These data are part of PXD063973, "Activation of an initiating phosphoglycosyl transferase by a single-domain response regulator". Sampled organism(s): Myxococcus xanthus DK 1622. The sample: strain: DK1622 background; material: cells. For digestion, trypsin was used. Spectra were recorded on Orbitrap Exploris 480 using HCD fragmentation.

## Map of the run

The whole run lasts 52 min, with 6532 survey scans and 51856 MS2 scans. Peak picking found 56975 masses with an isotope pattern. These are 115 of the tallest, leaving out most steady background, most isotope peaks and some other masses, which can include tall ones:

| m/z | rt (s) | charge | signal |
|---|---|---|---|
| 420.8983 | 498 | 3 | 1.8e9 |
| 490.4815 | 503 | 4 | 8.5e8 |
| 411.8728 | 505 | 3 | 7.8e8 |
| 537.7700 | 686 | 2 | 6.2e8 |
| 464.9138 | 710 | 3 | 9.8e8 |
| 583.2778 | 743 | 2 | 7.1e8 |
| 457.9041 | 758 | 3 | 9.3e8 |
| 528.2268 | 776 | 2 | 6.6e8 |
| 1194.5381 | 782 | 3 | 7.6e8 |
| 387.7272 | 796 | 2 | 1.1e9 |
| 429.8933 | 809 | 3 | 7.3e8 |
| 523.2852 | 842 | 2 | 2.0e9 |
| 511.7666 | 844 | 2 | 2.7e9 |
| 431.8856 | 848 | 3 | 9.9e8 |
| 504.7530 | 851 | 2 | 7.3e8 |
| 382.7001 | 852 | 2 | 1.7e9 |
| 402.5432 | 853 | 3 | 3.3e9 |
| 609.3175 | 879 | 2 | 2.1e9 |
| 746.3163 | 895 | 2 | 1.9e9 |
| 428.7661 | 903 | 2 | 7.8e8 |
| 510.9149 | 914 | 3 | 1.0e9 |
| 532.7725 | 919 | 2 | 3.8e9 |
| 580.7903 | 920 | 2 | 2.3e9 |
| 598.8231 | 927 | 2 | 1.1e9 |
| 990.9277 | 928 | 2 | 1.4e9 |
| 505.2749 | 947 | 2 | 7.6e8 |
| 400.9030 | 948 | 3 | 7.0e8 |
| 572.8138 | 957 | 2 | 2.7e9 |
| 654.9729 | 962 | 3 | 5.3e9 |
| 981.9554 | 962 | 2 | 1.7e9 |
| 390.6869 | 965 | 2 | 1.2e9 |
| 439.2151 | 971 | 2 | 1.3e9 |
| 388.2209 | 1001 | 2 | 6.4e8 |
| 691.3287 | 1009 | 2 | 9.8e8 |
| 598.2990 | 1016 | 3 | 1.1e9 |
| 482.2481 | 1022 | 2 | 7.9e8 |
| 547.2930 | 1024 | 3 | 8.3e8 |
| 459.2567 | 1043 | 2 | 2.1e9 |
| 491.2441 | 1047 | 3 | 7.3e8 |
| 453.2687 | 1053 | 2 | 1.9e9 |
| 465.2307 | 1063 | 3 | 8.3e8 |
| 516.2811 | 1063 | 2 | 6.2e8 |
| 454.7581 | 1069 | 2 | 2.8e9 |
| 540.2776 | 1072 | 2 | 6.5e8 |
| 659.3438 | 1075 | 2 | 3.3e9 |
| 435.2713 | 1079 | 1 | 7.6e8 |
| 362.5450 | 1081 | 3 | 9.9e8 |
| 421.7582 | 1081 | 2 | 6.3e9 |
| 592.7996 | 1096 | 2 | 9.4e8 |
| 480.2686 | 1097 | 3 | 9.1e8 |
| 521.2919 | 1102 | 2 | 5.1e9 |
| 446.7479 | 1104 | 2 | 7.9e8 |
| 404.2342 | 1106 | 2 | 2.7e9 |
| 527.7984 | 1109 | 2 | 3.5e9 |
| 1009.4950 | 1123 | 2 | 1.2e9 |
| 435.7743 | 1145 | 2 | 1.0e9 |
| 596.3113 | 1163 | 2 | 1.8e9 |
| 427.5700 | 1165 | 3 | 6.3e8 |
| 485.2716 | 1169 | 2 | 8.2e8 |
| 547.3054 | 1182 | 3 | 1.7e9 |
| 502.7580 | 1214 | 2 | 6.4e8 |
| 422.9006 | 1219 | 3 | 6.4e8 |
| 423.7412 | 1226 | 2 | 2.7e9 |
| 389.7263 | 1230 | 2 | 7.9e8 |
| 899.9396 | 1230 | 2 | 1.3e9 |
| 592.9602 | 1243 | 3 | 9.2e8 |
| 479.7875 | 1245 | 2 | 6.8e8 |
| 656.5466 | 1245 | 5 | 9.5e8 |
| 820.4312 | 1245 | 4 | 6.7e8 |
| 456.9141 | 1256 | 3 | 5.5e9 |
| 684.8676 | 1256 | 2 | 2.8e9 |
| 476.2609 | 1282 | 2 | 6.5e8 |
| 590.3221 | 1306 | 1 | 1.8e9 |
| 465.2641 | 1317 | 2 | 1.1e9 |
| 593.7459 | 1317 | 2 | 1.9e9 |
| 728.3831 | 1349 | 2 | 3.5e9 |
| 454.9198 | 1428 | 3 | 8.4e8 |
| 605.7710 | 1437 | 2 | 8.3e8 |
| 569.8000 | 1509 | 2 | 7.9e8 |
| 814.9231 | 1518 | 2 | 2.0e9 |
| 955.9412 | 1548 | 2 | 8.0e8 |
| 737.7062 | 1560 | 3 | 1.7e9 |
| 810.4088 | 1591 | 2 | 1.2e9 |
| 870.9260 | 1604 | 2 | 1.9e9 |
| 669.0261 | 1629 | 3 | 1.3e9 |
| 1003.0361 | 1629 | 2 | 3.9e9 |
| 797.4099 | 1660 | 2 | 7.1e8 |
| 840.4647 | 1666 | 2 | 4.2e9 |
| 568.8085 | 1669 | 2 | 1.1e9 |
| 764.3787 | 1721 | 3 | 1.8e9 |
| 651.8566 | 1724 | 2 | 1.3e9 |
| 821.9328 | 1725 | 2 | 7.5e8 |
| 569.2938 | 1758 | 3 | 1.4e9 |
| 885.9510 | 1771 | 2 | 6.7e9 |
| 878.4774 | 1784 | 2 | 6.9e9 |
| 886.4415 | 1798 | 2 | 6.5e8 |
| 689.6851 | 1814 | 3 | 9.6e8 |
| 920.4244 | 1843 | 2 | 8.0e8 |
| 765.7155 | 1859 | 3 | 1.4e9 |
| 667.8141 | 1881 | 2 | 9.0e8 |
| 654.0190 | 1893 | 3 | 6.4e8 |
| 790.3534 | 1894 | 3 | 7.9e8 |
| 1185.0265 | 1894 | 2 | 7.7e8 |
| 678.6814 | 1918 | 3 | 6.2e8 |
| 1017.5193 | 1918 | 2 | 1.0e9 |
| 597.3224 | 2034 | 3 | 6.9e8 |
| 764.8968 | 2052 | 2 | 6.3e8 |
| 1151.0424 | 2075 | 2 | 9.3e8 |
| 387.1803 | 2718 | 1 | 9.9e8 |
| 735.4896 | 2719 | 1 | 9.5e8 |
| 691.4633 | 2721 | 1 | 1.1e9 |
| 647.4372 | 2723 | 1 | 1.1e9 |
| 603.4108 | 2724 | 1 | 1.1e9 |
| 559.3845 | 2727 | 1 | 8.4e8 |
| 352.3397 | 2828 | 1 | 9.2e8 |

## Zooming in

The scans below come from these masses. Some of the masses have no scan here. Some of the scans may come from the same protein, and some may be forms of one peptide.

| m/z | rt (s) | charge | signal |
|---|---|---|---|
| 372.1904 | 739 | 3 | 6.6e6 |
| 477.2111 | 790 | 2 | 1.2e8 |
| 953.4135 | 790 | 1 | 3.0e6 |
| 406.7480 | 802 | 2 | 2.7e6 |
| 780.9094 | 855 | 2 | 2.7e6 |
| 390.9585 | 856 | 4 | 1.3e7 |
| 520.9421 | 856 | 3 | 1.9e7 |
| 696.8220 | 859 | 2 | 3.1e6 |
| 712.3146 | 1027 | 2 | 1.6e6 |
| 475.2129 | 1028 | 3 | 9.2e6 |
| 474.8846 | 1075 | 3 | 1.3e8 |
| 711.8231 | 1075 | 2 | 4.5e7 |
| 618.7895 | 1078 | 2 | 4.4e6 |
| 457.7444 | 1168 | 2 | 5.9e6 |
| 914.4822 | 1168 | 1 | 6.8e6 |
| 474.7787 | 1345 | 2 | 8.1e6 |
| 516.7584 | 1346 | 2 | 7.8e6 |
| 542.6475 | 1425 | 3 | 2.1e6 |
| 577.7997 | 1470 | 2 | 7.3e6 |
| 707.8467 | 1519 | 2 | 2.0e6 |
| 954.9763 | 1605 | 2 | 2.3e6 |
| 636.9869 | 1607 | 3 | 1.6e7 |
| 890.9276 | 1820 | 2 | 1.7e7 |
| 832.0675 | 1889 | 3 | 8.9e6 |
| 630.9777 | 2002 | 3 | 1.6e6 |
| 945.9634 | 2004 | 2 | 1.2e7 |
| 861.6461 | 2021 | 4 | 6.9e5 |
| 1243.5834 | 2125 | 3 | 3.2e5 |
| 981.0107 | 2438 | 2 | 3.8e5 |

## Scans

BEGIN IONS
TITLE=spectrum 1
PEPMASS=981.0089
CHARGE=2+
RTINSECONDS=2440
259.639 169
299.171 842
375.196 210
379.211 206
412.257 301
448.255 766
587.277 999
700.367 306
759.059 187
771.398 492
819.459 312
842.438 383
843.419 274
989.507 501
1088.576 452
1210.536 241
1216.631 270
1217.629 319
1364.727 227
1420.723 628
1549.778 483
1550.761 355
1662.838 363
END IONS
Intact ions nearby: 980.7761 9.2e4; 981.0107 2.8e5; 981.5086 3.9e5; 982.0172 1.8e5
Peak identities: 375.196 is y3 | 587.277 is y5 | 700.367 is y6 | 771.398 is y7 | 842.438 is y8 | 989.507 is y9 | 1088.576 is y10 | 1216.631 is y11 | 1420.723 is y13 | 1549.778 is y14 | 1662.838 is y15 | 299.171 is b3 | 412.257 is b4 | 1217.629 is y11 isotope
Possible peptides:
1) NALLEGFQVFAALPDEAR	0.99
From: Pentapeptide repeat protein (MXAN_5913, Q1CZX3)

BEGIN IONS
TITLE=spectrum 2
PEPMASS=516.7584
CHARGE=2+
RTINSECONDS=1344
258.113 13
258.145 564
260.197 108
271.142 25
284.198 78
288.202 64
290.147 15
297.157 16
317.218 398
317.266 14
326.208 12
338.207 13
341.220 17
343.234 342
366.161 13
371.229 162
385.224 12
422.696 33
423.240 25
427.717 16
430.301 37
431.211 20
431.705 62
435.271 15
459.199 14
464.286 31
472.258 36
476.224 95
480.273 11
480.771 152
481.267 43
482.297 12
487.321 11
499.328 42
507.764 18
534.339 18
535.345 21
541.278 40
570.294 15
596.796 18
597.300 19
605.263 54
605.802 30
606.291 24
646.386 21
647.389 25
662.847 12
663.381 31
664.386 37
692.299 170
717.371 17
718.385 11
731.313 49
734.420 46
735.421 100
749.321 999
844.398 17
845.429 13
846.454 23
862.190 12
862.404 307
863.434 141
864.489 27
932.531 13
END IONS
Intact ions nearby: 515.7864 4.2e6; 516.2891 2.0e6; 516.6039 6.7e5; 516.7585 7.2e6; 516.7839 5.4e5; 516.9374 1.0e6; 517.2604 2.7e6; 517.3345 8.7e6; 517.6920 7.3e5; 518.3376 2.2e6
Peak identities: 290.147 is y2 | 476.224 is y3 | 605.263 is y4 | 692.299 is y5 | 749.321 is y6 | 862.404 is y7 | 431.705 is y7 2+ | 284.198 is b3 | 341.220 is b4 | 459.199 is y3-NH3 | 731.313 is y6-H2O | 366.161 is y6-H2O 2+ | 844.398 is y7-H2O | 422.696 is y7-H2O 2+ | 258.145 is int. IGS | 371.229 is int. LIGS
Possible peptides:
1) GLIGSEWDR	0.99
From: Pentapeptide repeat protein (MXAN_5913, Q1CZX3)

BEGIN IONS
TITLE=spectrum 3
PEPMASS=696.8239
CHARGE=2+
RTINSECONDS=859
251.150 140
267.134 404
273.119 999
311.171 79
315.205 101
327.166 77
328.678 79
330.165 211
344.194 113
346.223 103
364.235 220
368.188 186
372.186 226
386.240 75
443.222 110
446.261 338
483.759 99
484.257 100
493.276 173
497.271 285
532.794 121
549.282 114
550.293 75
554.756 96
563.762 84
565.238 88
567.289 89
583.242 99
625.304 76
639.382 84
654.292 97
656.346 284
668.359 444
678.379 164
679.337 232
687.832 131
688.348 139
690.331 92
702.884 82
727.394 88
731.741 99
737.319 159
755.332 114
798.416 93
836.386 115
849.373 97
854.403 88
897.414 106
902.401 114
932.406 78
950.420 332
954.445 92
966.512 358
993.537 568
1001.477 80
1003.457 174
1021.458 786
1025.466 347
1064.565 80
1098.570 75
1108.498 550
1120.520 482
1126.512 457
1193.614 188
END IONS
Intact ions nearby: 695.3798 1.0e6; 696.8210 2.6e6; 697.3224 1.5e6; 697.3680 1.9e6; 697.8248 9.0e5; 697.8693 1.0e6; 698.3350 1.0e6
Peak identities: 267.134 is y2 | 368.188 is y3 | 849.373 is y8 | 950.420 is y9 | 1021.458 is y10 | 1120.520 is y11 | 273.119 is b3 | 372.186 is b4 | 443.222 is b5 | 897.414 is b9 | 954.445 is b10 | 1025.466 is b11 | 1126.512 is b12 | 563.762 is b12 2+ | 932.406 is y9-H2O | 1003.457 is y10-H2O | 1108.498 is b12-H2O | 554.756 is b12-H2O 2+ | 344.194 is a4
Possible peptides:
1) SGQVATDHTGATFT	0.99
From: Pentapeptide repeat protein (MXAN_5913, Q1CZX3)

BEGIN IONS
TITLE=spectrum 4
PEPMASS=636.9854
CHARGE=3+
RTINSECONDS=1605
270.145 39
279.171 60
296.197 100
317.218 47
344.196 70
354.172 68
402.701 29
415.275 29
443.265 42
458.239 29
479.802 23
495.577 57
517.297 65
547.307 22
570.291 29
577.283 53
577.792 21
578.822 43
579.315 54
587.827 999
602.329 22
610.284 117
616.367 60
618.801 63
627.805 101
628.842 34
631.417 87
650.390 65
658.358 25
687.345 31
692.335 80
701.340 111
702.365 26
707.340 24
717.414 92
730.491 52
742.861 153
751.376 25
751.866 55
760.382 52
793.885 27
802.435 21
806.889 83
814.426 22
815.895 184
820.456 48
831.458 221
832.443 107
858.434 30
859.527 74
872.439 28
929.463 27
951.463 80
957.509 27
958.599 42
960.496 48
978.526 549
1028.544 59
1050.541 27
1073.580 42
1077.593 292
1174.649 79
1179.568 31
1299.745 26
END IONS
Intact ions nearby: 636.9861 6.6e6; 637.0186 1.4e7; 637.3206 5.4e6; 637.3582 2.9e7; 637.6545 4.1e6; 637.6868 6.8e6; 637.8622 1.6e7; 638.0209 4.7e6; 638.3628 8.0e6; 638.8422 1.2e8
Peak identities: 279.171 is y2 | 577.283 is b12 2+ | 627.805 is b13 2+ | 701.340 is b14 2+ | 751.866 is b15 2+ | 815.895 is b16 2+ | 872.439 is b17 2+ | 618.801 is b13-H2O 2+ | 692.335 is b14-H2O 2+ | 742.861 is b15-H2O 2+ | 806.889 is b16-H2O 2+
Possible peptides:
1) KSGQVATDHTGATFTQLF	0.80
2) another sequence or form	0.20
From: Pentapeptide repeat protein (MXAN_5913, Q1CZX3), if the peptide is right

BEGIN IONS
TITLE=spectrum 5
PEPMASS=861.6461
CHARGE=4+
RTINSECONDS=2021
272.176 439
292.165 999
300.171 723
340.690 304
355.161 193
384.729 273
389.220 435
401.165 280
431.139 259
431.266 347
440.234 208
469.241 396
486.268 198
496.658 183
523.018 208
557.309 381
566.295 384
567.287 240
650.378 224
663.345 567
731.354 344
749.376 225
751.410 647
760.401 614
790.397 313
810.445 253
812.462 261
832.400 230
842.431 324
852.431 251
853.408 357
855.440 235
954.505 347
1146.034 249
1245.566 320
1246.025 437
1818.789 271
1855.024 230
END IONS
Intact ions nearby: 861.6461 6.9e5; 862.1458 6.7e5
Peak identities: 469.241 is y5 | 566.295 is y6 | 663.345 is y7 | 760.401 is y8 | 954.505 is y10 | 401.165 is b4 | 1818.789 is b16 | 355.161 is y4-NH3 | 292.165 is int. PPP | 389.220 is int. PPPP | 431.139 is int. DGEE | 486.268 is int. PPPPP | 557.309 is int. PPPPPA
Possible peptides:
1) GLDDIEMDDVDMDRVVGLDGEEAPPPPPPPAQG	0.60
2) another sequence or form	0.40
From: Pentapeptide repeat protein (MXAN_5913, Q1CZX3), if the peptide is right

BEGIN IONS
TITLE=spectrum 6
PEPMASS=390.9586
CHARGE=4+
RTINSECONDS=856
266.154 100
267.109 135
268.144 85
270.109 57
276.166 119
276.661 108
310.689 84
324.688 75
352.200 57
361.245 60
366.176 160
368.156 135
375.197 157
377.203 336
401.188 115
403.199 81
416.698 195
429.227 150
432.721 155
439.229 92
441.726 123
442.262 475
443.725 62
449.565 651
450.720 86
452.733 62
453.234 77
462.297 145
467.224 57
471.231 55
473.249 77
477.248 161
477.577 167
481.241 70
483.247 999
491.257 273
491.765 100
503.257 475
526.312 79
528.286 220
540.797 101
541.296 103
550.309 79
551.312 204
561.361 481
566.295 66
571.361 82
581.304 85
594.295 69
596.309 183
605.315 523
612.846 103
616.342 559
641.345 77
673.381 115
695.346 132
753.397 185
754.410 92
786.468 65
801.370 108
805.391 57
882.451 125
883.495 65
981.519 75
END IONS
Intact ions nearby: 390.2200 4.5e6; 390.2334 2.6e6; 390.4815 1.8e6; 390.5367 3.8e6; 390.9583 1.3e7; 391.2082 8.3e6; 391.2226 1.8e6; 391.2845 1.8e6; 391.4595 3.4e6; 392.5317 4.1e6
Peak identities: 375.197 is y3 | 503.257 is y4 | 616.342 is y5 | 753.397 is y6 | 377.203 is y6 2+ | 882.451 is y7 | 441.726 is y7 2+ | 981.519 is y8 | 491.257 is y8 2+ | 540.797 is y9 2+ | 605.315 is y10 2+ | 449.565 is y11 3+ | 483.247 is y12 3+ | 352.200 is b3 | 481.241 is b4 | 473.249 is b8 2+ | 439.229 is b11 3+ | 432.721 is y7-H2O 2+ | 596.309 is y10-H2O 2+ | 267.109 is int. HE | 366.176 is int. HEV | 368.156 is int. THE | 467.224 is int. THEV | 541.296 is y9 2+ isotope
Possible peptides:
1) LTHEVVEHLQEAR	0.99
From: Pentapeptide repeat protein (MXAN_5913, Q1CZX3)

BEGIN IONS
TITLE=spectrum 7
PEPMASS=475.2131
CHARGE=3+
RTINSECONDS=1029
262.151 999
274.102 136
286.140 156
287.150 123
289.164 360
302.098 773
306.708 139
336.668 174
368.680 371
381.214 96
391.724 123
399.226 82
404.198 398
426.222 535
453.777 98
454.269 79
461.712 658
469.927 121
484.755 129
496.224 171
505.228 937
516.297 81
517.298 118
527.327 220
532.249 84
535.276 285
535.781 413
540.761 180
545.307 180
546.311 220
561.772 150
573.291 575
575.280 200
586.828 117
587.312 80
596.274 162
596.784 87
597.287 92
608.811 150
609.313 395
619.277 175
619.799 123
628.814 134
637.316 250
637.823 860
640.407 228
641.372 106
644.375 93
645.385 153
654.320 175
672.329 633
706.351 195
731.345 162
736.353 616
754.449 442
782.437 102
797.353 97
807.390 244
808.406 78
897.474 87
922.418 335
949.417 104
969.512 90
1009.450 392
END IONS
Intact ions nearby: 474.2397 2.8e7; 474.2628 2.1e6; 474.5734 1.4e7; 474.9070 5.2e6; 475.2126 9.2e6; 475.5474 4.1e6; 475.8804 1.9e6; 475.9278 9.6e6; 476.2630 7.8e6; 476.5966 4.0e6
Peak identities: 289.164 is y3 | 426.222 is y4 | 573.291 is y5 | 287.150 is y5 2+ | 736.353 is y6 | 368.680 is y6 2+ | 807.390 is y7 | 404.198 is y7 2+ | 922.418 is y8 | 461.712 is y8 2+ | 1009.450 is y9 | 505.228 is y9 2+ | 561.772 is y10 2+ | 302.098 is b3 | 496.224 is y9-H2O 2+ | 274.102 is a3
Possible peptides:
1) DADLSN[Deamidated]AYFHGGR	0.99
From: Pentapeptide repeat protein (MXAN_5913, Q1CZX3)

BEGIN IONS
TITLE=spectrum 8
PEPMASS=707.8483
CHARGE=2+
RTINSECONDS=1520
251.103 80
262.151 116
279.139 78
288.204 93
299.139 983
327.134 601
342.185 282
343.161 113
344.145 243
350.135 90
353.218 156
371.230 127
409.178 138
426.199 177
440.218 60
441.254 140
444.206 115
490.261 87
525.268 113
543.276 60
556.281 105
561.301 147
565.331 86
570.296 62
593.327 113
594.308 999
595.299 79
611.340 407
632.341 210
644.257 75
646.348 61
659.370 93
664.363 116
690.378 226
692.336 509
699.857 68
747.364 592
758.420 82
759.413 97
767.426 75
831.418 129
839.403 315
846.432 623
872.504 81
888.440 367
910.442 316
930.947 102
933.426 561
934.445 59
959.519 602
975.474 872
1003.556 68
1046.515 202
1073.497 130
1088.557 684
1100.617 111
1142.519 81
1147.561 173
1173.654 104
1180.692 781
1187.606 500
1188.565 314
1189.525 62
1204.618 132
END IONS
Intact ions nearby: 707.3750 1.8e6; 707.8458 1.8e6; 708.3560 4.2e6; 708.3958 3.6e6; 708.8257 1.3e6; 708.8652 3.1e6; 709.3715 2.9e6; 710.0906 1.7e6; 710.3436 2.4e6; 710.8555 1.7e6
Peak identities: 288.204 is y2 | 659.370 is y5 | 831.418 is y7 | 888.440 is y8 | 975.474 is y9 | 1088.557 is y10 | 327.134 is b2 | 440.218 is b3 | 299.139 is a2
Possible peptides:
1) YYLSGGDELELR	0.99
From: M23 peptidase domain protein (MXAN_3554, Q1D6H6)

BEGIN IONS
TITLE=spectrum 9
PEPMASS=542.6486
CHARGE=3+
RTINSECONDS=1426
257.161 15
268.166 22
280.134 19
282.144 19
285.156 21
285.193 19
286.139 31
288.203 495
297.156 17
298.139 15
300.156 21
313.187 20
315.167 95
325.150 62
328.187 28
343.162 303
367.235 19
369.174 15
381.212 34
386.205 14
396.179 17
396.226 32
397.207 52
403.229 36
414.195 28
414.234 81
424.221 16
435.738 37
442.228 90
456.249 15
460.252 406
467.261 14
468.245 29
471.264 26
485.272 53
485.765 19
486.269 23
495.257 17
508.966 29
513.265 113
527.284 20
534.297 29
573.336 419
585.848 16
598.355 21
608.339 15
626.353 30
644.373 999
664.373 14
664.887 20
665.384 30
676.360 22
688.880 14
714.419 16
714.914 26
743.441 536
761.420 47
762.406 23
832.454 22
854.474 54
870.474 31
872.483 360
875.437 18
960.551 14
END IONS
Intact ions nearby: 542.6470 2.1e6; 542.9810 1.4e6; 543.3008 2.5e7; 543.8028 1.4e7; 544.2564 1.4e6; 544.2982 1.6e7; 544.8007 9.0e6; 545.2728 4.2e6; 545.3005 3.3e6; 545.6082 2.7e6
Peak identities: 664.373 is y6 | 761.420 is y7 | 381.212 is y7 2+ | 832.454 is y8 | 960.551 is y9 | 585.848 is y11 2+ | 664.887 is y13 2+ | 714.419 is y14 2+ | 508.966 is y15 3+ | 456.249 is b5 | 665.384 is y13 2+ isotope
Possible peptides:
1) TPVGTPIKAPFN[Deamidated]GVVK	0.50
2) another sequence or form	0.50
From: M23 peptidase domain protein (MXAN_3554, Q1D6H6), if the peptide is right

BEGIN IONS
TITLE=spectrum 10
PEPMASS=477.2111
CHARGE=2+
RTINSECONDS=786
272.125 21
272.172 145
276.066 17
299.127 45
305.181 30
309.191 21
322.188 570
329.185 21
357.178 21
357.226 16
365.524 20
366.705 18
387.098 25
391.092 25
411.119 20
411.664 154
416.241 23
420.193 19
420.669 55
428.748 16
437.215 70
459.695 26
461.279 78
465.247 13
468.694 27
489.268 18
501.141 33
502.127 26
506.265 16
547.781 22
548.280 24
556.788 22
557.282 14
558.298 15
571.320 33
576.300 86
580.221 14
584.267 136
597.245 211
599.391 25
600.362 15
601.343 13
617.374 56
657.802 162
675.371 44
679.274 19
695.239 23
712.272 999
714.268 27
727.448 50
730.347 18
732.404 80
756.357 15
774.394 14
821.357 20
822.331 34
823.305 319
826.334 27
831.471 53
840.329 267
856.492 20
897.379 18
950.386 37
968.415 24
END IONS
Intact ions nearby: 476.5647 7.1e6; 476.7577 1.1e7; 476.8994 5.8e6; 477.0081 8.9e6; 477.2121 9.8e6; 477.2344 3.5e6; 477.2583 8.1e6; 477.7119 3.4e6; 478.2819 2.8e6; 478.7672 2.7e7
Peak identities: 322.188 is y2 | 437.215 is y3 | 597.245 is y4 | 299.127 is y4 2+ | 712.272 is y5 | 840.329 is y6 | 420.669 is y6 2+ | 357.178 is b3 | 420.193 is y3-NH3 | 580.221 is y4-NH3 | 695.239 is y5-NH3 | 823.305 is y6-NH3 | 411.664 is y6-H2O 2+ | 329.185 is a3 | 468.694 is precursor-NH3 2+ | 276.066 is int. DC[Carbamidomethyl] | 391.092 is int. DC[Carbamidomethyl]D
Possible peptides:
1) LQDC[Carbamidomethyl]DFR	0.99
From: Pentapeptide repeat protein (MXAN_5913, Q1CZX3)
Further peaks fit a co-eluting peptide: RVTVDKDNTTVVDGVGTK [z=4] - 305.181 is y3 | 357.226 is b3 | 571.320 is b5 | 576.300 is y6 | 675.371 is y7

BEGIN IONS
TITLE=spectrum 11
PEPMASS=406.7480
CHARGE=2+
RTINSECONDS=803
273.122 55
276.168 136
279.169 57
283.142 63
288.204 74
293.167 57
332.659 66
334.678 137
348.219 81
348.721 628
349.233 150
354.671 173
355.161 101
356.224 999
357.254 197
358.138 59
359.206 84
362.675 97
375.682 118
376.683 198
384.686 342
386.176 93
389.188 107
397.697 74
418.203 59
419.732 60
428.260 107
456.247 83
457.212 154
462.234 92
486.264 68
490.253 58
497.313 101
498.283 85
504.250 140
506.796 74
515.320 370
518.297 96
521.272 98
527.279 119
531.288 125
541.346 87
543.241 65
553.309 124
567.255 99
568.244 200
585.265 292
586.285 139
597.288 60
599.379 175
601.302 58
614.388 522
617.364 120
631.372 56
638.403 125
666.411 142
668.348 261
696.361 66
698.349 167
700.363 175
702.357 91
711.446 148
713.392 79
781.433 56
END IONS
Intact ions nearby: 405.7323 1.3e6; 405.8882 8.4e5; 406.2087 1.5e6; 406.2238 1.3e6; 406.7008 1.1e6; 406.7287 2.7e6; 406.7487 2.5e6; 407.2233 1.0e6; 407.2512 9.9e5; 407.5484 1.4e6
Peak identities: 357.254 is y3 | 515.320 is y5 | 614.388 is y6 | 711.446 is y7 | 356.224 is y7 2+ | 456.247 is b5 | 497.313 is y5-H2O
Possible peptides:
1) TPVGTPIK	0.99
From: M23 peptidase domain protein (MXAN_3554, Q1D6H6)

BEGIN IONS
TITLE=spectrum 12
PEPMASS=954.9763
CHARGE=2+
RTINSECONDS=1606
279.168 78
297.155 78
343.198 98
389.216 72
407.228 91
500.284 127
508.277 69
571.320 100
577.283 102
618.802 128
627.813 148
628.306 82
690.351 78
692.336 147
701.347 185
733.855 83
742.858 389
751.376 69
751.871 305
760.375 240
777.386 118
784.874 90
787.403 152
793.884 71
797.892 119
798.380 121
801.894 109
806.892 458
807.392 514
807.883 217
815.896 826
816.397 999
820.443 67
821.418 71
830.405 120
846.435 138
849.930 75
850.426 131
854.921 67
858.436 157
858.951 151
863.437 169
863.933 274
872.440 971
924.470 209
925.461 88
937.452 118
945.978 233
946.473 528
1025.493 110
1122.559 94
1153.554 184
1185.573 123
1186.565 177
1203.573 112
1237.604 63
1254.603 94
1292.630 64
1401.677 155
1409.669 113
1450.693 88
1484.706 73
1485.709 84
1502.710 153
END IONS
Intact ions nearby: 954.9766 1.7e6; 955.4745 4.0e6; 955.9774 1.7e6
Peak identities: 279.168 is y2 | 407.228 is y3 | 508.277 is y4 | 1122.559 is y10 | 1237.604 is y11 | 1409.669 is y13 | 500.284 is b5 | 571.320 is b6 | 787.403 is b8 | 924.470 is b9 | 1025.493 is b10 | 1153.554 is b12 | 577.283 is b12 2+ | 1254.603 is b13 | 627.813 is b13 2+ | 1401.677 is b14 | 701.347 is b14 2+ | 1502.710 is b15 | 751.871 is b15 2+ | 815.896 is b16 2+ | 872.440 is b17 2+ | 389.216 is y3-H2O | 618.802 is b13-H2O 2+ | 692.336 is b14-H2O 2+ | 1484.706 is b15-H2O | 1485.709 is b15-NH3 | 742.858 is b15-H2O 2+ | 806.892 is b16-H2O 2+ | 807.392 is b16-NH3 2+ | 863.437 is b17-H2O 2+ | 863.933 is b17-NH3 2+ | 945.978 is precursor-H2O 2+ | 946.473 is precursor-NH3 2+ | 343.198 is int. TQL | 816.397 is b16 2+ isotope
Possible peptides:
1) KSGQVATDHTGATFTQLF	0.99
From: Pentapeptide repeat protein (MXAN_5913, Q1CZX3)

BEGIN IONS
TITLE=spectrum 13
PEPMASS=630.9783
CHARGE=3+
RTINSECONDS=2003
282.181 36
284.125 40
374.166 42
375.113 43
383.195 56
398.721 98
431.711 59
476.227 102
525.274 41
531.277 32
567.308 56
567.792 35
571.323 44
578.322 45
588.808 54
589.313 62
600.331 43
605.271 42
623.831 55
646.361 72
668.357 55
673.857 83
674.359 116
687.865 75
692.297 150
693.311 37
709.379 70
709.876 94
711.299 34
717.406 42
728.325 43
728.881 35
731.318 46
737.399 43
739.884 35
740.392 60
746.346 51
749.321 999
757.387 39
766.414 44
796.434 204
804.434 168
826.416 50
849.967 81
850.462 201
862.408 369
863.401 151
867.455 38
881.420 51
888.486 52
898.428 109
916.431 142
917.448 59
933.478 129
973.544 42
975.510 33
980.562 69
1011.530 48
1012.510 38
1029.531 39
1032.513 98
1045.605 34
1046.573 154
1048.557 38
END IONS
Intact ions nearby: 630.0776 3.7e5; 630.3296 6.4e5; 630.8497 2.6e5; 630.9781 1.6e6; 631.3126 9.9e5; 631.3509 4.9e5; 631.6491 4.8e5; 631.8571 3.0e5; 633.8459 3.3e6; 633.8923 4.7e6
Compared with scan 2, this peptide measures about 858.41 Da heavier. Shared peaks include scan 2's y3, y4, y5, y6, y7 and y7 2+.
Peak identities: 476.227 is y3 | 605.271 is y4 | 692.297 is y5 | 749.321 is y6 | 862.408 is y7 | 431.711 is y7 2+ | 1032.513 is y9 | 374.166 is b4 | 746.346 is b8 | 916.431 is b10 | 1029.531 is b11 | 731.318 is y6-H2O | 728.325 is b8-H2O | 898.428 is b10-H2O | 1011.530 is b11-H2O | 1012.510 is b11-NH3
Possible peptides:
1) SANTDLSGLGLIGSEWDR	0.99
From: Pentapeptide repeat protein (MXAN_5913, Q1CZX3)

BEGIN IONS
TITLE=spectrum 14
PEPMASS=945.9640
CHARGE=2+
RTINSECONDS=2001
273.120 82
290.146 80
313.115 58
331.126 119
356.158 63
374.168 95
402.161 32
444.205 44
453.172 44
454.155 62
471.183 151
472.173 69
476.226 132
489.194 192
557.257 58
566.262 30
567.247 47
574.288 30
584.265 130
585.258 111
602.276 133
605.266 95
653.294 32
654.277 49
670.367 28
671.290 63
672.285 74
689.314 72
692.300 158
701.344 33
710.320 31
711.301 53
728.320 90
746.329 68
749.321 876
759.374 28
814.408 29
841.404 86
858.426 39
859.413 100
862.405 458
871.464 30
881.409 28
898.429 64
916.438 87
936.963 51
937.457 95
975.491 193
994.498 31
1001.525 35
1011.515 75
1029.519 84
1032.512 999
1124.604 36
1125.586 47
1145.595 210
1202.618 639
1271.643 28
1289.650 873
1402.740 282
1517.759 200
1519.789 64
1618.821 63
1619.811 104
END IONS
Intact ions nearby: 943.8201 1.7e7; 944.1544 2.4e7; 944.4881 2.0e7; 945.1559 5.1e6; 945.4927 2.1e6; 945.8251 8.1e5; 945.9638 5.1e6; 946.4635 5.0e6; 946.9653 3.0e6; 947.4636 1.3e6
Same neutral mass as scan 13, at another charge and at about the same time. Shared peaks include that scan's b10, b11, y3, y4, y5, y6, y7 and y9.
Peak identities: 290.146 is y2 | 476.226 is y3 | 605.266 is y4 | 692.300 is y5 | 749.321 is y6 | 862.405 is y7 | 975.491 is y8 | 1032.512 is y9 | 1145.595 is y10 | 1202.618 is y11 | 1289.650 is y12 | 1402.740 is y13 | 1517.759 is y14 | 1618.821 is y15 | 273.120 is b3 | 374.168 is b4 | 489.194 is b5 | 602.276 is b6 | 689.314 is b7 | 746.329 is b8 | 859.413 is b9 | 916.438 is b10 | 1029.519 is b11 | 1271.643 is y12-H2O | 356.158 is b4-H2O | 471.183 is b5-H2O | 584.265 is b6-H2O | 585.258 is b6-NH3 | 672.285 is b7-NH3 | 728.320 is b8-H2O | 841.404 is b9-H2O | 898.429 is b10-H2O | 1011.515 is b11-H2O | 1124.604 is b12-H2O | 1125.586 is b12-NH3 | 1001.525 is a11 | 936.963 is precursor-H2O 2+ | 937.457 is precursor-NH3 2+ | 313.115 is int. NTD-H2O | 331.126 is int. NTD | 402.161 is int. ANTD | 1619.811 is y15 isotope
Possible peptides:
1) SANTDLSGLGLIGSEWDR	0.99
From: Pentapeptide repeat protein (MXAN_5913, Q1CZX3)

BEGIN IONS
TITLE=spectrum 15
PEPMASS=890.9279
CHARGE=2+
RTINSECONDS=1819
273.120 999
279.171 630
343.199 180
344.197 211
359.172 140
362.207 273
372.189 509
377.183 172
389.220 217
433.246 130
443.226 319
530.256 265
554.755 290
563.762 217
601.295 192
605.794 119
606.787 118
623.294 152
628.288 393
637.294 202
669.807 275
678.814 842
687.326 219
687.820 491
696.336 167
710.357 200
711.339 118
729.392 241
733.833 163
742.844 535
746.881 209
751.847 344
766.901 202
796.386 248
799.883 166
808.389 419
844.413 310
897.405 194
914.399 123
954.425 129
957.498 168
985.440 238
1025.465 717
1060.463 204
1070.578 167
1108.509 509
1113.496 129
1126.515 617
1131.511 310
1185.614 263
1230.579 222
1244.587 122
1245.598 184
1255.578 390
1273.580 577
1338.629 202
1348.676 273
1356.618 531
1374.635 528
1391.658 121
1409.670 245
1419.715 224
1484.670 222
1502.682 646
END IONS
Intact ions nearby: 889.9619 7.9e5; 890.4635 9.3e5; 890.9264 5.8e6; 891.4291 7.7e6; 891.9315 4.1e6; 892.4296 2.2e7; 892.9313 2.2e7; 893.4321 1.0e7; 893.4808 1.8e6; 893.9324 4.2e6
Against scan 12, the neutral mass is about 128.10 Da lighter. Shared peaks include scan 12's y2 and y13. Moved by the same mass: scan 12's b5 to 372.189 (b4 here), b6 to 443.226 (b5 here), b10 to 897.405 (b9 here), b12 to 1025.465 (b11 here), b13 to 1126.515 (b12 here).
Peak identities: 279.171 is y2 | 1338.629 is y12 | 1409.670 is y13 | 273.120 is b3 | 372.189 is b4 | 443.226 is b5 | 897.405 is b9 | 954.425 is b10 | 1025.465 is b11 | 1126.515 is b12 | 563.762 is b12 2+ | 1273.580 is b13 | 637.294 is b13 2+ | 1374.635 is b14 | 687.820 is b14 2+ | 1502.682 is b15 | 751.847 is b15 2+ | 808.389 is b16 2+ | 389.220 is y3-H2O | 1391.658 is y13-H2O | 696.336 is y13-H2O 2+ | 1108.509 is b12-H2O | 554.755 is b12-H2O 2+ | 1255.578 is b13-H2O | 628.288 is b13-H2O 2+ | 1356.618 is b14-H2O | 678.814 is b14-H2O 2+ | 1484.670 is b15-H2O | 742.844 is b15-H2O 2+ | 799.883 is b16-NH3 2+ | 343.199 is int. TQL | 359.172 is int. FTQ-H2O | 377.183 is int. FTQ
Possible peptides:
1) SGQVATDHTGATFTQLF	0.99
From: Pentapeptide repeat protein (MXAN_5913, Q1CZX3)

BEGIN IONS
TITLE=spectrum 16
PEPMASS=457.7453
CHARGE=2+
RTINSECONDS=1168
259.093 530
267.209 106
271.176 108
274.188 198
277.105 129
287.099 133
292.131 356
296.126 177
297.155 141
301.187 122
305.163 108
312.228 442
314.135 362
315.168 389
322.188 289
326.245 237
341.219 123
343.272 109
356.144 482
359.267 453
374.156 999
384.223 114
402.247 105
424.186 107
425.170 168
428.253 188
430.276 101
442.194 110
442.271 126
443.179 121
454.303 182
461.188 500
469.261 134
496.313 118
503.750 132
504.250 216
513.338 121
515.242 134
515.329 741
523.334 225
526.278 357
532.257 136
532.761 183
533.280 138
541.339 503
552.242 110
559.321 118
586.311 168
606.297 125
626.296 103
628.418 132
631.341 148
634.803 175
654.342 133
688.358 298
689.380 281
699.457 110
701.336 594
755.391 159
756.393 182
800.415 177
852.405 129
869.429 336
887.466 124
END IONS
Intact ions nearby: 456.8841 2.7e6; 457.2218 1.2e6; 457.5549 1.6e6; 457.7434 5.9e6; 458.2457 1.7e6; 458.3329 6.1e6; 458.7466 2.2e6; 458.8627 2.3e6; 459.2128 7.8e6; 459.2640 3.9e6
Peak identities: 277.105 is y2 | 374.156 is y3 | 461.188 is y4 | 326.245 is b3 | 454.303 is b4 | 541.339 is b5 | 259.093 is y2-H2O | 356.144 is y3-H2O | 443.179 is y4-H2O | 523.334 is b5-H2O | 513.338 is a5 | 296.126 is int. SPE-H2O | 297.155 is int. VQS-H2O | 314.135 is int. SPE | 315.168 is int. VQS | 341.219 is int. IVQ | 428.253 is int. IVQS | 442.194 is int. QSPE
Possible peptides:
1) LIVQSPEE	0.95
From: Pentapeptide repeat protein (MXAN_5913, Q1CZX3)

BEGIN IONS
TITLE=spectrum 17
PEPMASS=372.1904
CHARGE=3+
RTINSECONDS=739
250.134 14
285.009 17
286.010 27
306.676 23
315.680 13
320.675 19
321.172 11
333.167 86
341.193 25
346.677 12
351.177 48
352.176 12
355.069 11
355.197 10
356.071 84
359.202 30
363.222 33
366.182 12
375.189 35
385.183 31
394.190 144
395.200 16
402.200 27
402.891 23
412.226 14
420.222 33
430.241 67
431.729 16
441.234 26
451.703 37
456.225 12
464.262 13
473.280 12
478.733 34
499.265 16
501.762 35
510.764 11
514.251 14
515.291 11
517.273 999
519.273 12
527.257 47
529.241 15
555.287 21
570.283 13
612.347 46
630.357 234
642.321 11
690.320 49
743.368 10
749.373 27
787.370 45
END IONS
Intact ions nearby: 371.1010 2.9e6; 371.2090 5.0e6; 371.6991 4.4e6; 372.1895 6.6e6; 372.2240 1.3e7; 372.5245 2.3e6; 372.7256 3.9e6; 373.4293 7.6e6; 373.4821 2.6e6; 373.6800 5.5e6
Peak identities: 412.226 is y3 | 527.257 is y4 | 690.320 is y5 | 787.370 is y6 | 394.190 is y6 2+ | 451.703 is y7 2+ | 395.200 is y3-NH3 | 385.183 is y6-H2O 2+ | 366.182 is precursor-H2O 3+
Possible peptides:
1) VLDPYDQHK	0.99
From: M23 peptidase domain protein (MXAN_3554, Q1D6H6)

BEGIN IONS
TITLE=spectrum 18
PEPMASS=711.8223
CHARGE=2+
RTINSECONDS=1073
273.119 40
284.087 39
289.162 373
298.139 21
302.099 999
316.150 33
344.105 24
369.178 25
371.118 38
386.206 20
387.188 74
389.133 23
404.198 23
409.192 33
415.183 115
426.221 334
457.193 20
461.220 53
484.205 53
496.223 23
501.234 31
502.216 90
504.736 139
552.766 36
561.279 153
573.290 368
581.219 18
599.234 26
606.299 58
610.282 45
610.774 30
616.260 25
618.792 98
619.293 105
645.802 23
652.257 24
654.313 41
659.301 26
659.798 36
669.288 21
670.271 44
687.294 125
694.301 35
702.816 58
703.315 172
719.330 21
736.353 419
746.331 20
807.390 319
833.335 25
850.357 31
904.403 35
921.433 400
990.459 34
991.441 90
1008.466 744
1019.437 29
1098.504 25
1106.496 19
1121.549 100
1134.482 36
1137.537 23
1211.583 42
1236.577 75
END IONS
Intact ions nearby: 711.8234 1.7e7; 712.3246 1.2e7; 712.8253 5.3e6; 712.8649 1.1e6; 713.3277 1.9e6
Compared with scan 7, the neutral mass is about 0.99 Da lighter. The peaks in common include that scan's b3, y3, y4, y5, y6, y7 and y7 2+. Moved by the same mass, divided by the ion's charge: scan 7's y8 to 921.433, y8 2+ to 461.220, y9 to 1008.466, y9 2+ to 504.736, y10 2+ to 561.279.
Peak identities: 289.162 is y3 | 426.221 is y4 | 573.290 is y5 | 736.353 is y6 | 807.390 is y7 | 404.198 is y7 2+ | 921.433 is y8 | 461.220 is y8 2+ | 1008.466 is y9 | 504.736 is y9 2+ | 1121.549 is y10 | 561.279 is y10 2+ | 1236.577 is y11 | 618.792 is y11 2+ | 654.313 is y12 2+ | 302.099 is b3 | 415.183 is b4 | 502.216 is b5 | 616.260 is b6 | 687.294 is b7 | 850.357 is b8 | 1134.482 is b10 | 409.192 is y4-NH3 | 719.330 is y6-NH3 | 904.403 is y8-NH3 | 990.459 is y9-H2O | 991.441 is y9-NH3 | 496.223 is y9-NH3 2+ | 552.766 is y10-NH3 2+ | 610.282 is y11-NH3 2+ | 645.802 is y12-NH3 2+ | 284.087 is b3-H2O | 484.205 is b5-H2O | 599.234 is b6-NH3 | 669.288 is b7-H2O | 670.271 is b7-NH3 | 833.335 is b8-NH3 | 387.188 is a4 | 659.301 is a7 | 1106.496 is a10 | 702.816 is precursor-H2O 2+ | 703.315 is precursor-NH3 2+ | 273.119 is int. SNA | 298.139 is int. DLS-H2O | 316.150 is int. DLS | 386.206 is int. LSNA | 619.293 is y11 2+ isotope
Possible peptides:
1) DADLSNAYFHGGR	0.99
From: Pentapeptide repeat protein (MXAN_5913, Q1CZX3)

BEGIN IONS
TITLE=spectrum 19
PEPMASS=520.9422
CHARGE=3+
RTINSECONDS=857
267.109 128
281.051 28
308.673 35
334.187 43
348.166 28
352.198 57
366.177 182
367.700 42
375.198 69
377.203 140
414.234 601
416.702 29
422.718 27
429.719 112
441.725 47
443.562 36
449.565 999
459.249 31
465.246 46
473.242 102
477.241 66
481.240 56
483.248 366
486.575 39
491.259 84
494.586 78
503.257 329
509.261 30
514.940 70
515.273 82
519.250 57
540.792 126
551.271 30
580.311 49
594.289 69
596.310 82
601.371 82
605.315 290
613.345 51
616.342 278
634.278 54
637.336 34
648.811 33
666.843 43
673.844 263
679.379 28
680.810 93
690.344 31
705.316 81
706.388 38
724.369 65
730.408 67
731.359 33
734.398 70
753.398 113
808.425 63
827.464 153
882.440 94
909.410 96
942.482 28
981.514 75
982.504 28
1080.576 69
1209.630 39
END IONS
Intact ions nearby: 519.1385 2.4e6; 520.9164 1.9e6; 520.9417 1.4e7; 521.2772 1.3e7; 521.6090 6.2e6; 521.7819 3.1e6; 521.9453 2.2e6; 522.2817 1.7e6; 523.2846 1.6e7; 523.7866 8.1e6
Same neutral mass as scan 6, in a different charge state and at about the same time. Recurring here: that scan's y7, y7 2+, y8, y8 2+, y9 2+, y10 2+, y11 3+ and y12 3+.
Peak identities: 375.198 is y3 | 503.257 is y4 | 616.342 is y5 | 308.673 is y5 2+ | 753.398 is y6 | 377.203 is y6 2+ | 882.440 is y7 | 441.725 is y7 2+ | 981.514 is y8 | 491.259 is y8 2+ | 1080.576 is y9 | 540.792 is y9 2+ | 1209.630 is y10 | 605.315 is y10 2+ | 673.844 is y11 2+ | 449.565 is y11 3+ | 724.369 is y12 2+ | 483.248 is y12 3+ | 352.198 is b3 | 481.240 is b4 | 580.311 is b5 | 679.379 is b6 | 808.425 is b7 | 473.242 is b8 2+ | 596.310 is y10-H2O 2+ | 334.187 is b3-H2O | 514.940 is precursor-H2O 3+ | 515.273 is precursor-NH3 3+ | 267.109 is int. HE | 348.166 is int. HEV-H2O | 366.177 is int. HEV | 465.246 is int. HEVV
Possible peptides:
1) LTHEVVEHLQEAR	0.99
From: Pentapeptide repeat protein (MXAN_5913, Q1CZX3)

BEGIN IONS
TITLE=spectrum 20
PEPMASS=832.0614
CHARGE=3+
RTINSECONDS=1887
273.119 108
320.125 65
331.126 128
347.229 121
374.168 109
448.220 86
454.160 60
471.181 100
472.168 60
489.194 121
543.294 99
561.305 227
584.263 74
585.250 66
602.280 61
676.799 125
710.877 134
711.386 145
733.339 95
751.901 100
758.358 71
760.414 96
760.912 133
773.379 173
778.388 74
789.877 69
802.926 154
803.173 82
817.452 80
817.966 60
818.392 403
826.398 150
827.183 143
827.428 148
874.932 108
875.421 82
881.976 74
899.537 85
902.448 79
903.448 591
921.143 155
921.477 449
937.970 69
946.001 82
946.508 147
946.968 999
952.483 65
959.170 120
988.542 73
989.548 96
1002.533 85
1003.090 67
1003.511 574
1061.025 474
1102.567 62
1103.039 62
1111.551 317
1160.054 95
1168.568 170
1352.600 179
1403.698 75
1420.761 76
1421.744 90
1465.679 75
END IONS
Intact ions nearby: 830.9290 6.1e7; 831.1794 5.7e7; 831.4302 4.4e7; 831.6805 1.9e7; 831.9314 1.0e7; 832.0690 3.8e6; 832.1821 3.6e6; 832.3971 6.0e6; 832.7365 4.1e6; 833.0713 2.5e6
Against scan 14, this peptide measures about 603.25 Da heavier. Recurring here: scan 14's b3, b4, b5 and b6. Moved by the same mass: scan 14's y6 to 1352.600 (y11 here), y7 to 1465.679 (y12 here).
Peak identities: 347.229 is y3 | 778.388 is y6 | 1352.600 is y11 | 676.799 is y11 2+ | 1465.679 is y12 | 733.339 is y12 2+ | 789.877 is y13 2+ | 818.392 is y14 2+ | 874.932 is y15 2+ | 903.448 is y16 2+ | 946.968 is y17 2+ | 1003.511 is y18 2+ | 1061.025 is y19 2+ | 1111.551 is y20 2+ | 1168.568 is y21 2+ | 273.119 is b3 | 374.168 is b4 | 489.194 is b5 | 602.280 is b6 | 875.421 is y7-H2O | 937.970 is y17-H2O 2+ | 1103.039 is y20-NH3 2+ | 1160.054 is y21-NH3 2+ | 471.181 is b5-H2O | 472.168 is b5-NH3 | 584.263 is b6-H2O | 585.250 is b6-NH3 | 826.398 is precursor-NH3 3+ | 331.126 is int. NTD
Possible peptides:
1) SANTDLSGLGLIGSEWDRC[Carbamidomethyl]DLSK	0.90
From: Pentapeptide repeat protein (MXAN_5913, Q1CZX3)

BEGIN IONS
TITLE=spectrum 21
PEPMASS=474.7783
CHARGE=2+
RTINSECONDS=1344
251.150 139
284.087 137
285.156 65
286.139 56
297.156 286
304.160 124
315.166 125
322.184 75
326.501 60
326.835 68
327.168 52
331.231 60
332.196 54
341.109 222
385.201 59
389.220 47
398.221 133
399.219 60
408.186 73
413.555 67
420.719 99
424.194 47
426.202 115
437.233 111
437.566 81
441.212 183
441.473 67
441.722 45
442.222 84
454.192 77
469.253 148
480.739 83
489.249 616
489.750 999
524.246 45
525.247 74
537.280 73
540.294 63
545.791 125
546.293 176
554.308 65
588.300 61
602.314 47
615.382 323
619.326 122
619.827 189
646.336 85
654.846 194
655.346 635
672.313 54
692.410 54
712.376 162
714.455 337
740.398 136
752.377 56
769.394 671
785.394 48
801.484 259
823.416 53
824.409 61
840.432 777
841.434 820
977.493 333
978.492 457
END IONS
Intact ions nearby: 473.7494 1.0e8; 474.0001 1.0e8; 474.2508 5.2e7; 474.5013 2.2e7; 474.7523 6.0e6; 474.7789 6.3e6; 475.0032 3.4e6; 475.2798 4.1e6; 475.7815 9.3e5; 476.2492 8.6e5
Peak identities: 331.231 is y3 | 615.382 is y6 | 714.455 is y7 | 801.484 is y8
Possible peptides:
1) FSVGQVIAK	0.90
From: M23 peptidase domain protein (MXAN_3554, Q1D6H6)
Further peaks fit a co-eluting peptide: LQGDGLAFIHAGGTLHER [z=4] - 304.160 is y2 | 554.308 is y4 | 655.346 is b7 | 712.376 is y6 | 769.394 is y7 | 840.432 is y8 | 977.493 is y9

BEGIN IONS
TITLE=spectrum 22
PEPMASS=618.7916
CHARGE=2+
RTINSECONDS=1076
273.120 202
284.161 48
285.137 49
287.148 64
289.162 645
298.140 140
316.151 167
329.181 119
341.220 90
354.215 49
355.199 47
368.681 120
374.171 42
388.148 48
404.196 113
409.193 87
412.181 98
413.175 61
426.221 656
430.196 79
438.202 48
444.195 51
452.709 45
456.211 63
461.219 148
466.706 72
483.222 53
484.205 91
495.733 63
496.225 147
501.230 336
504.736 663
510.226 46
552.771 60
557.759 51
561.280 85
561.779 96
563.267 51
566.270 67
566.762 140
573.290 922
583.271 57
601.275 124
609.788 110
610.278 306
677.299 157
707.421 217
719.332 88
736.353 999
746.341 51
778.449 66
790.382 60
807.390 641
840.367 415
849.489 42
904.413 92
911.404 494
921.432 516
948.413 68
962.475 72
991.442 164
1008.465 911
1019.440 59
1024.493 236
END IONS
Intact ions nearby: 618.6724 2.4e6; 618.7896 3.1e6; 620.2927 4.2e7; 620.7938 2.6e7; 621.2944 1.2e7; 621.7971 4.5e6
Against scan 18, the neutral mass is about 186.06 Da lighter. Shared peaks include scan 18's y6, y7, y7 2+, y8, y8 2+, y9, y9 2+ and y10 2+. Shifted by that mass: that scan's b5 to 316.151 (b3 here), b6 to 430.196 (b4 here), b7 to 501.230 (b5 here), b10 to 948.413 (b8 here).
Peak identities: 289.162 is y3 | 426.221 is y4 | 573.290 is y5 | 287.148 is y5 2+ | 736.353 is y6 | 368.681 is y6 2+ | 807.390 is y7 | 404.196 is y7 2+ | 921.432 is y8 | 461.219 is y8 2+ | 1008.465 is y9 | 504.736 is y9 2+ | 561.280 is y10 2+ | 316.151 is b3 | 430.196 is b4 | 501.230 is b5 | 948.413 is b8 | 409.193 is y4-NH3 | 719.332 is y6-NH3 | 904.413 is y8-NH3 | 452.709 is y8-NH3 2+ | 991.442 is y9-NH3 | 495.733 is y9-H2O 2+ | 496.225 is y9-NH3 2+ | 298.140 is b3-H2O | 412.181 is b4-H2O | 483.222 is b5-H2O | 484.205 is b5-NH3 | 609.788 is precursor-H2O 2+ | 610.278 is precursor-NH3 2+ | 273.120 is int. SNA | 285.137 is int. FH | 561.779 is y10 2+ isotope
Possible peptides:
1) DLSNAYFHGGR	0.99
From: Pentapeptide repeat protein (MXAN_5913, Q1CZX3)

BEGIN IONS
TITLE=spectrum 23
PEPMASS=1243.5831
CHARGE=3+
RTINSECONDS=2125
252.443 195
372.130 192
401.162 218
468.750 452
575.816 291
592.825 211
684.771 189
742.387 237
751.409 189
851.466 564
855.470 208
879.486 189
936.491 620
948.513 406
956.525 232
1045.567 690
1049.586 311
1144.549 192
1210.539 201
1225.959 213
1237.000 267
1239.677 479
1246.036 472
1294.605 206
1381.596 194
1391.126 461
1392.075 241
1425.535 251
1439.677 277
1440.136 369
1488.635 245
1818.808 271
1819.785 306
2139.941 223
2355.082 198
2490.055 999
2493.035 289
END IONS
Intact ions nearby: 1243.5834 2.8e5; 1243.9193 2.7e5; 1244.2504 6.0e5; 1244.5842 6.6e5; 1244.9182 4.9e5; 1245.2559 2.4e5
Peak identities: 851.466 is y9 | 948.513 is y10 | 1045.567 is y11 | 1239.677 is y13 | 401.162 is b4 | 1818.808 is b16 | 2490.055 is b23 | 1391.126 is b26 2+ | 1237.000 is b23-NH3 2+
Possible peptides:
1) GLDDIEMDDVDMDRVVGLDGEEAPPPPPPPAQGITA	0.60
2) another sequence or form	0.40
From: Pentapeptide repeat protein (MXAN_5913, Q1CZX3), if the peptide is right

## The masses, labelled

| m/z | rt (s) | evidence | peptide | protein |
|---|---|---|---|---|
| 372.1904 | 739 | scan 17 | VLDPYDQHK | M23 peptidase domain protein (Q1D6H6) |
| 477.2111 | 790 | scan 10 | LQDC[Carbamidomethyl]DFR | Pentapeptide repeat protein (Q1CZX3) |
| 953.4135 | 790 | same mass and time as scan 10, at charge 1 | LQDC[Carbamidomethyl]DFR | Pentapeptide repeat protein (Q1CZX3) |
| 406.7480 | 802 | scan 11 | TPVGTPIK | M23 peptidase domain protein (Q1D6H6) |
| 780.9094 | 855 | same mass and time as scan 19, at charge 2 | LTHEVVEHLQEAR | Pentapeptide repeat protein (Q1CZX3) |
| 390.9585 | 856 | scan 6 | LTHEVVEHLQEAR | Pentapeptide repeat protein (Q1CZX3) |
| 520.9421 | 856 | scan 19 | LTHEVVEHLQEAR | Pentapeptide repeat protein (Q1CZX3) |
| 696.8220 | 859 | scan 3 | SGQVATDHTGATFT | Pentapeptide repeat protein (Q1CZX3) |
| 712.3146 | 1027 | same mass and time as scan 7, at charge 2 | DADLSN[Deamidated]AYFHGGR | Pentapeptide repeat protein (Q1CZX3) |
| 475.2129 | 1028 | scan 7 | DADLSN[Deamidated]AYFHGGR | Pentapeptide repeat protein (Q1CZX3) |
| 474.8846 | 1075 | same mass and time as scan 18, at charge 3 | DADLSNAYFHGGR | Pentapeptide repeat protein (Q1CZX3) |
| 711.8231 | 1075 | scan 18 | DADLSNAYFHGGR | Pentapeptide repeat protein (Q1CZX3) |
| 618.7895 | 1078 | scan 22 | DLSNAYFHGGR | Pentapeptide repeat protein (Q1CZX3) |
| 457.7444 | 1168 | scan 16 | LIVQSPEE | Pentapeptide repeat protein (Q1CZX3) |
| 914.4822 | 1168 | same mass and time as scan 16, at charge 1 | LIVQSPEE | Pentapeptide repeat protein (Q1CZX3) |
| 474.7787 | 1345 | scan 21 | FSVGQVIAK | M23 peptidase domain protein (Q1D6H6) |
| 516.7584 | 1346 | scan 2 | GLIGSEWDR | Pentapeptide repeat protein (Q1CZX3) |
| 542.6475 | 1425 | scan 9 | TPVGTPIKAPFN[Deamidated]GVVK (only a guess) | M23 peptidase domain protein (Q1D6H6), if the peptide is right |
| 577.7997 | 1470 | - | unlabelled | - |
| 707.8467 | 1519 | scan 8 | YYLSGGDELELR | M23 peptidase domain protein (Q1D6H6) |
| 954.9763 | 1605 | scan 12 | KSGQVATDHTGATFTQLF | Pentapeptide repeat protein (Q1CZX3) |
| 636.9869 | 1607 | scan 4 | KSGQVATDHTGATFTQLF (uncertain) | Pentapeptide repeat protein (Q1CZX3), if the peptide is right |
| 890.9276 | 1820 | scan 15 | SGQVATDHTGATFTQLF | Pentapeptide repeat protein (Q1CZX3) |
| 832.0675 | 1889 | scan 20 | SANTDLSGLGLIGSEWDRC[Carbamidomethyl]DLSK | Pentapeptide repeat protein (Q1CZX3) |
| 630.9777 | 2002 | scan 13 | SANTDLSGLGLIGSEWDR | Pentapeptide repeat protein (Q1CZX3) |
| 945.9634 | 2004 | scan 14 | SANTDLSGLGLIGSEWDR | Pentapeptide repeat protein (Q1CZX3) |
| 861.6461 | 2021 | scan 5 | GLDDIEMDDVDMDRVVGLDGEEAPPPPPPPAQG (uncertain) | Pentapeptide repeat protein (Q1CZX3), if the peptide is right |
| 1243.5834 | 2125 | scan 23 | GLDDIEMDDVDMDRVVGLDGEEAPPPPPPPAQGITA (uncertain) | Pentapeptide repeat protein (Q1CZX3), if the peptide is right |
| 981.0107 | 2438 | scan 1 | NALLEGFQVFAALPDEAR | Pentapeptide repeat protein (Q1CZX3) |

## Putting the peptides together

- Scans 1, 2, 3, 6, 7, 10, 12, 13, 14, 15, 16, 18, 19, 20 and 22: 12 peptides of Pentapeptide repeat protein (MXAN_5913, Q1CZX3). These scans cover residues 37-77, 82-101, 326-338, 384-401 and 495-502 of its 502 residues. Scans 4, 5 and 23 may belong here too.
- Scans 8, 11, 17 and 21: 4 peptides of M23 peptidase domain protein (MXAN_3554, Q1D6H6). These scans cover residues 218-229, 258-265, 316-324 and 347-355 of its 388 residues. Scan 9 may belong here too.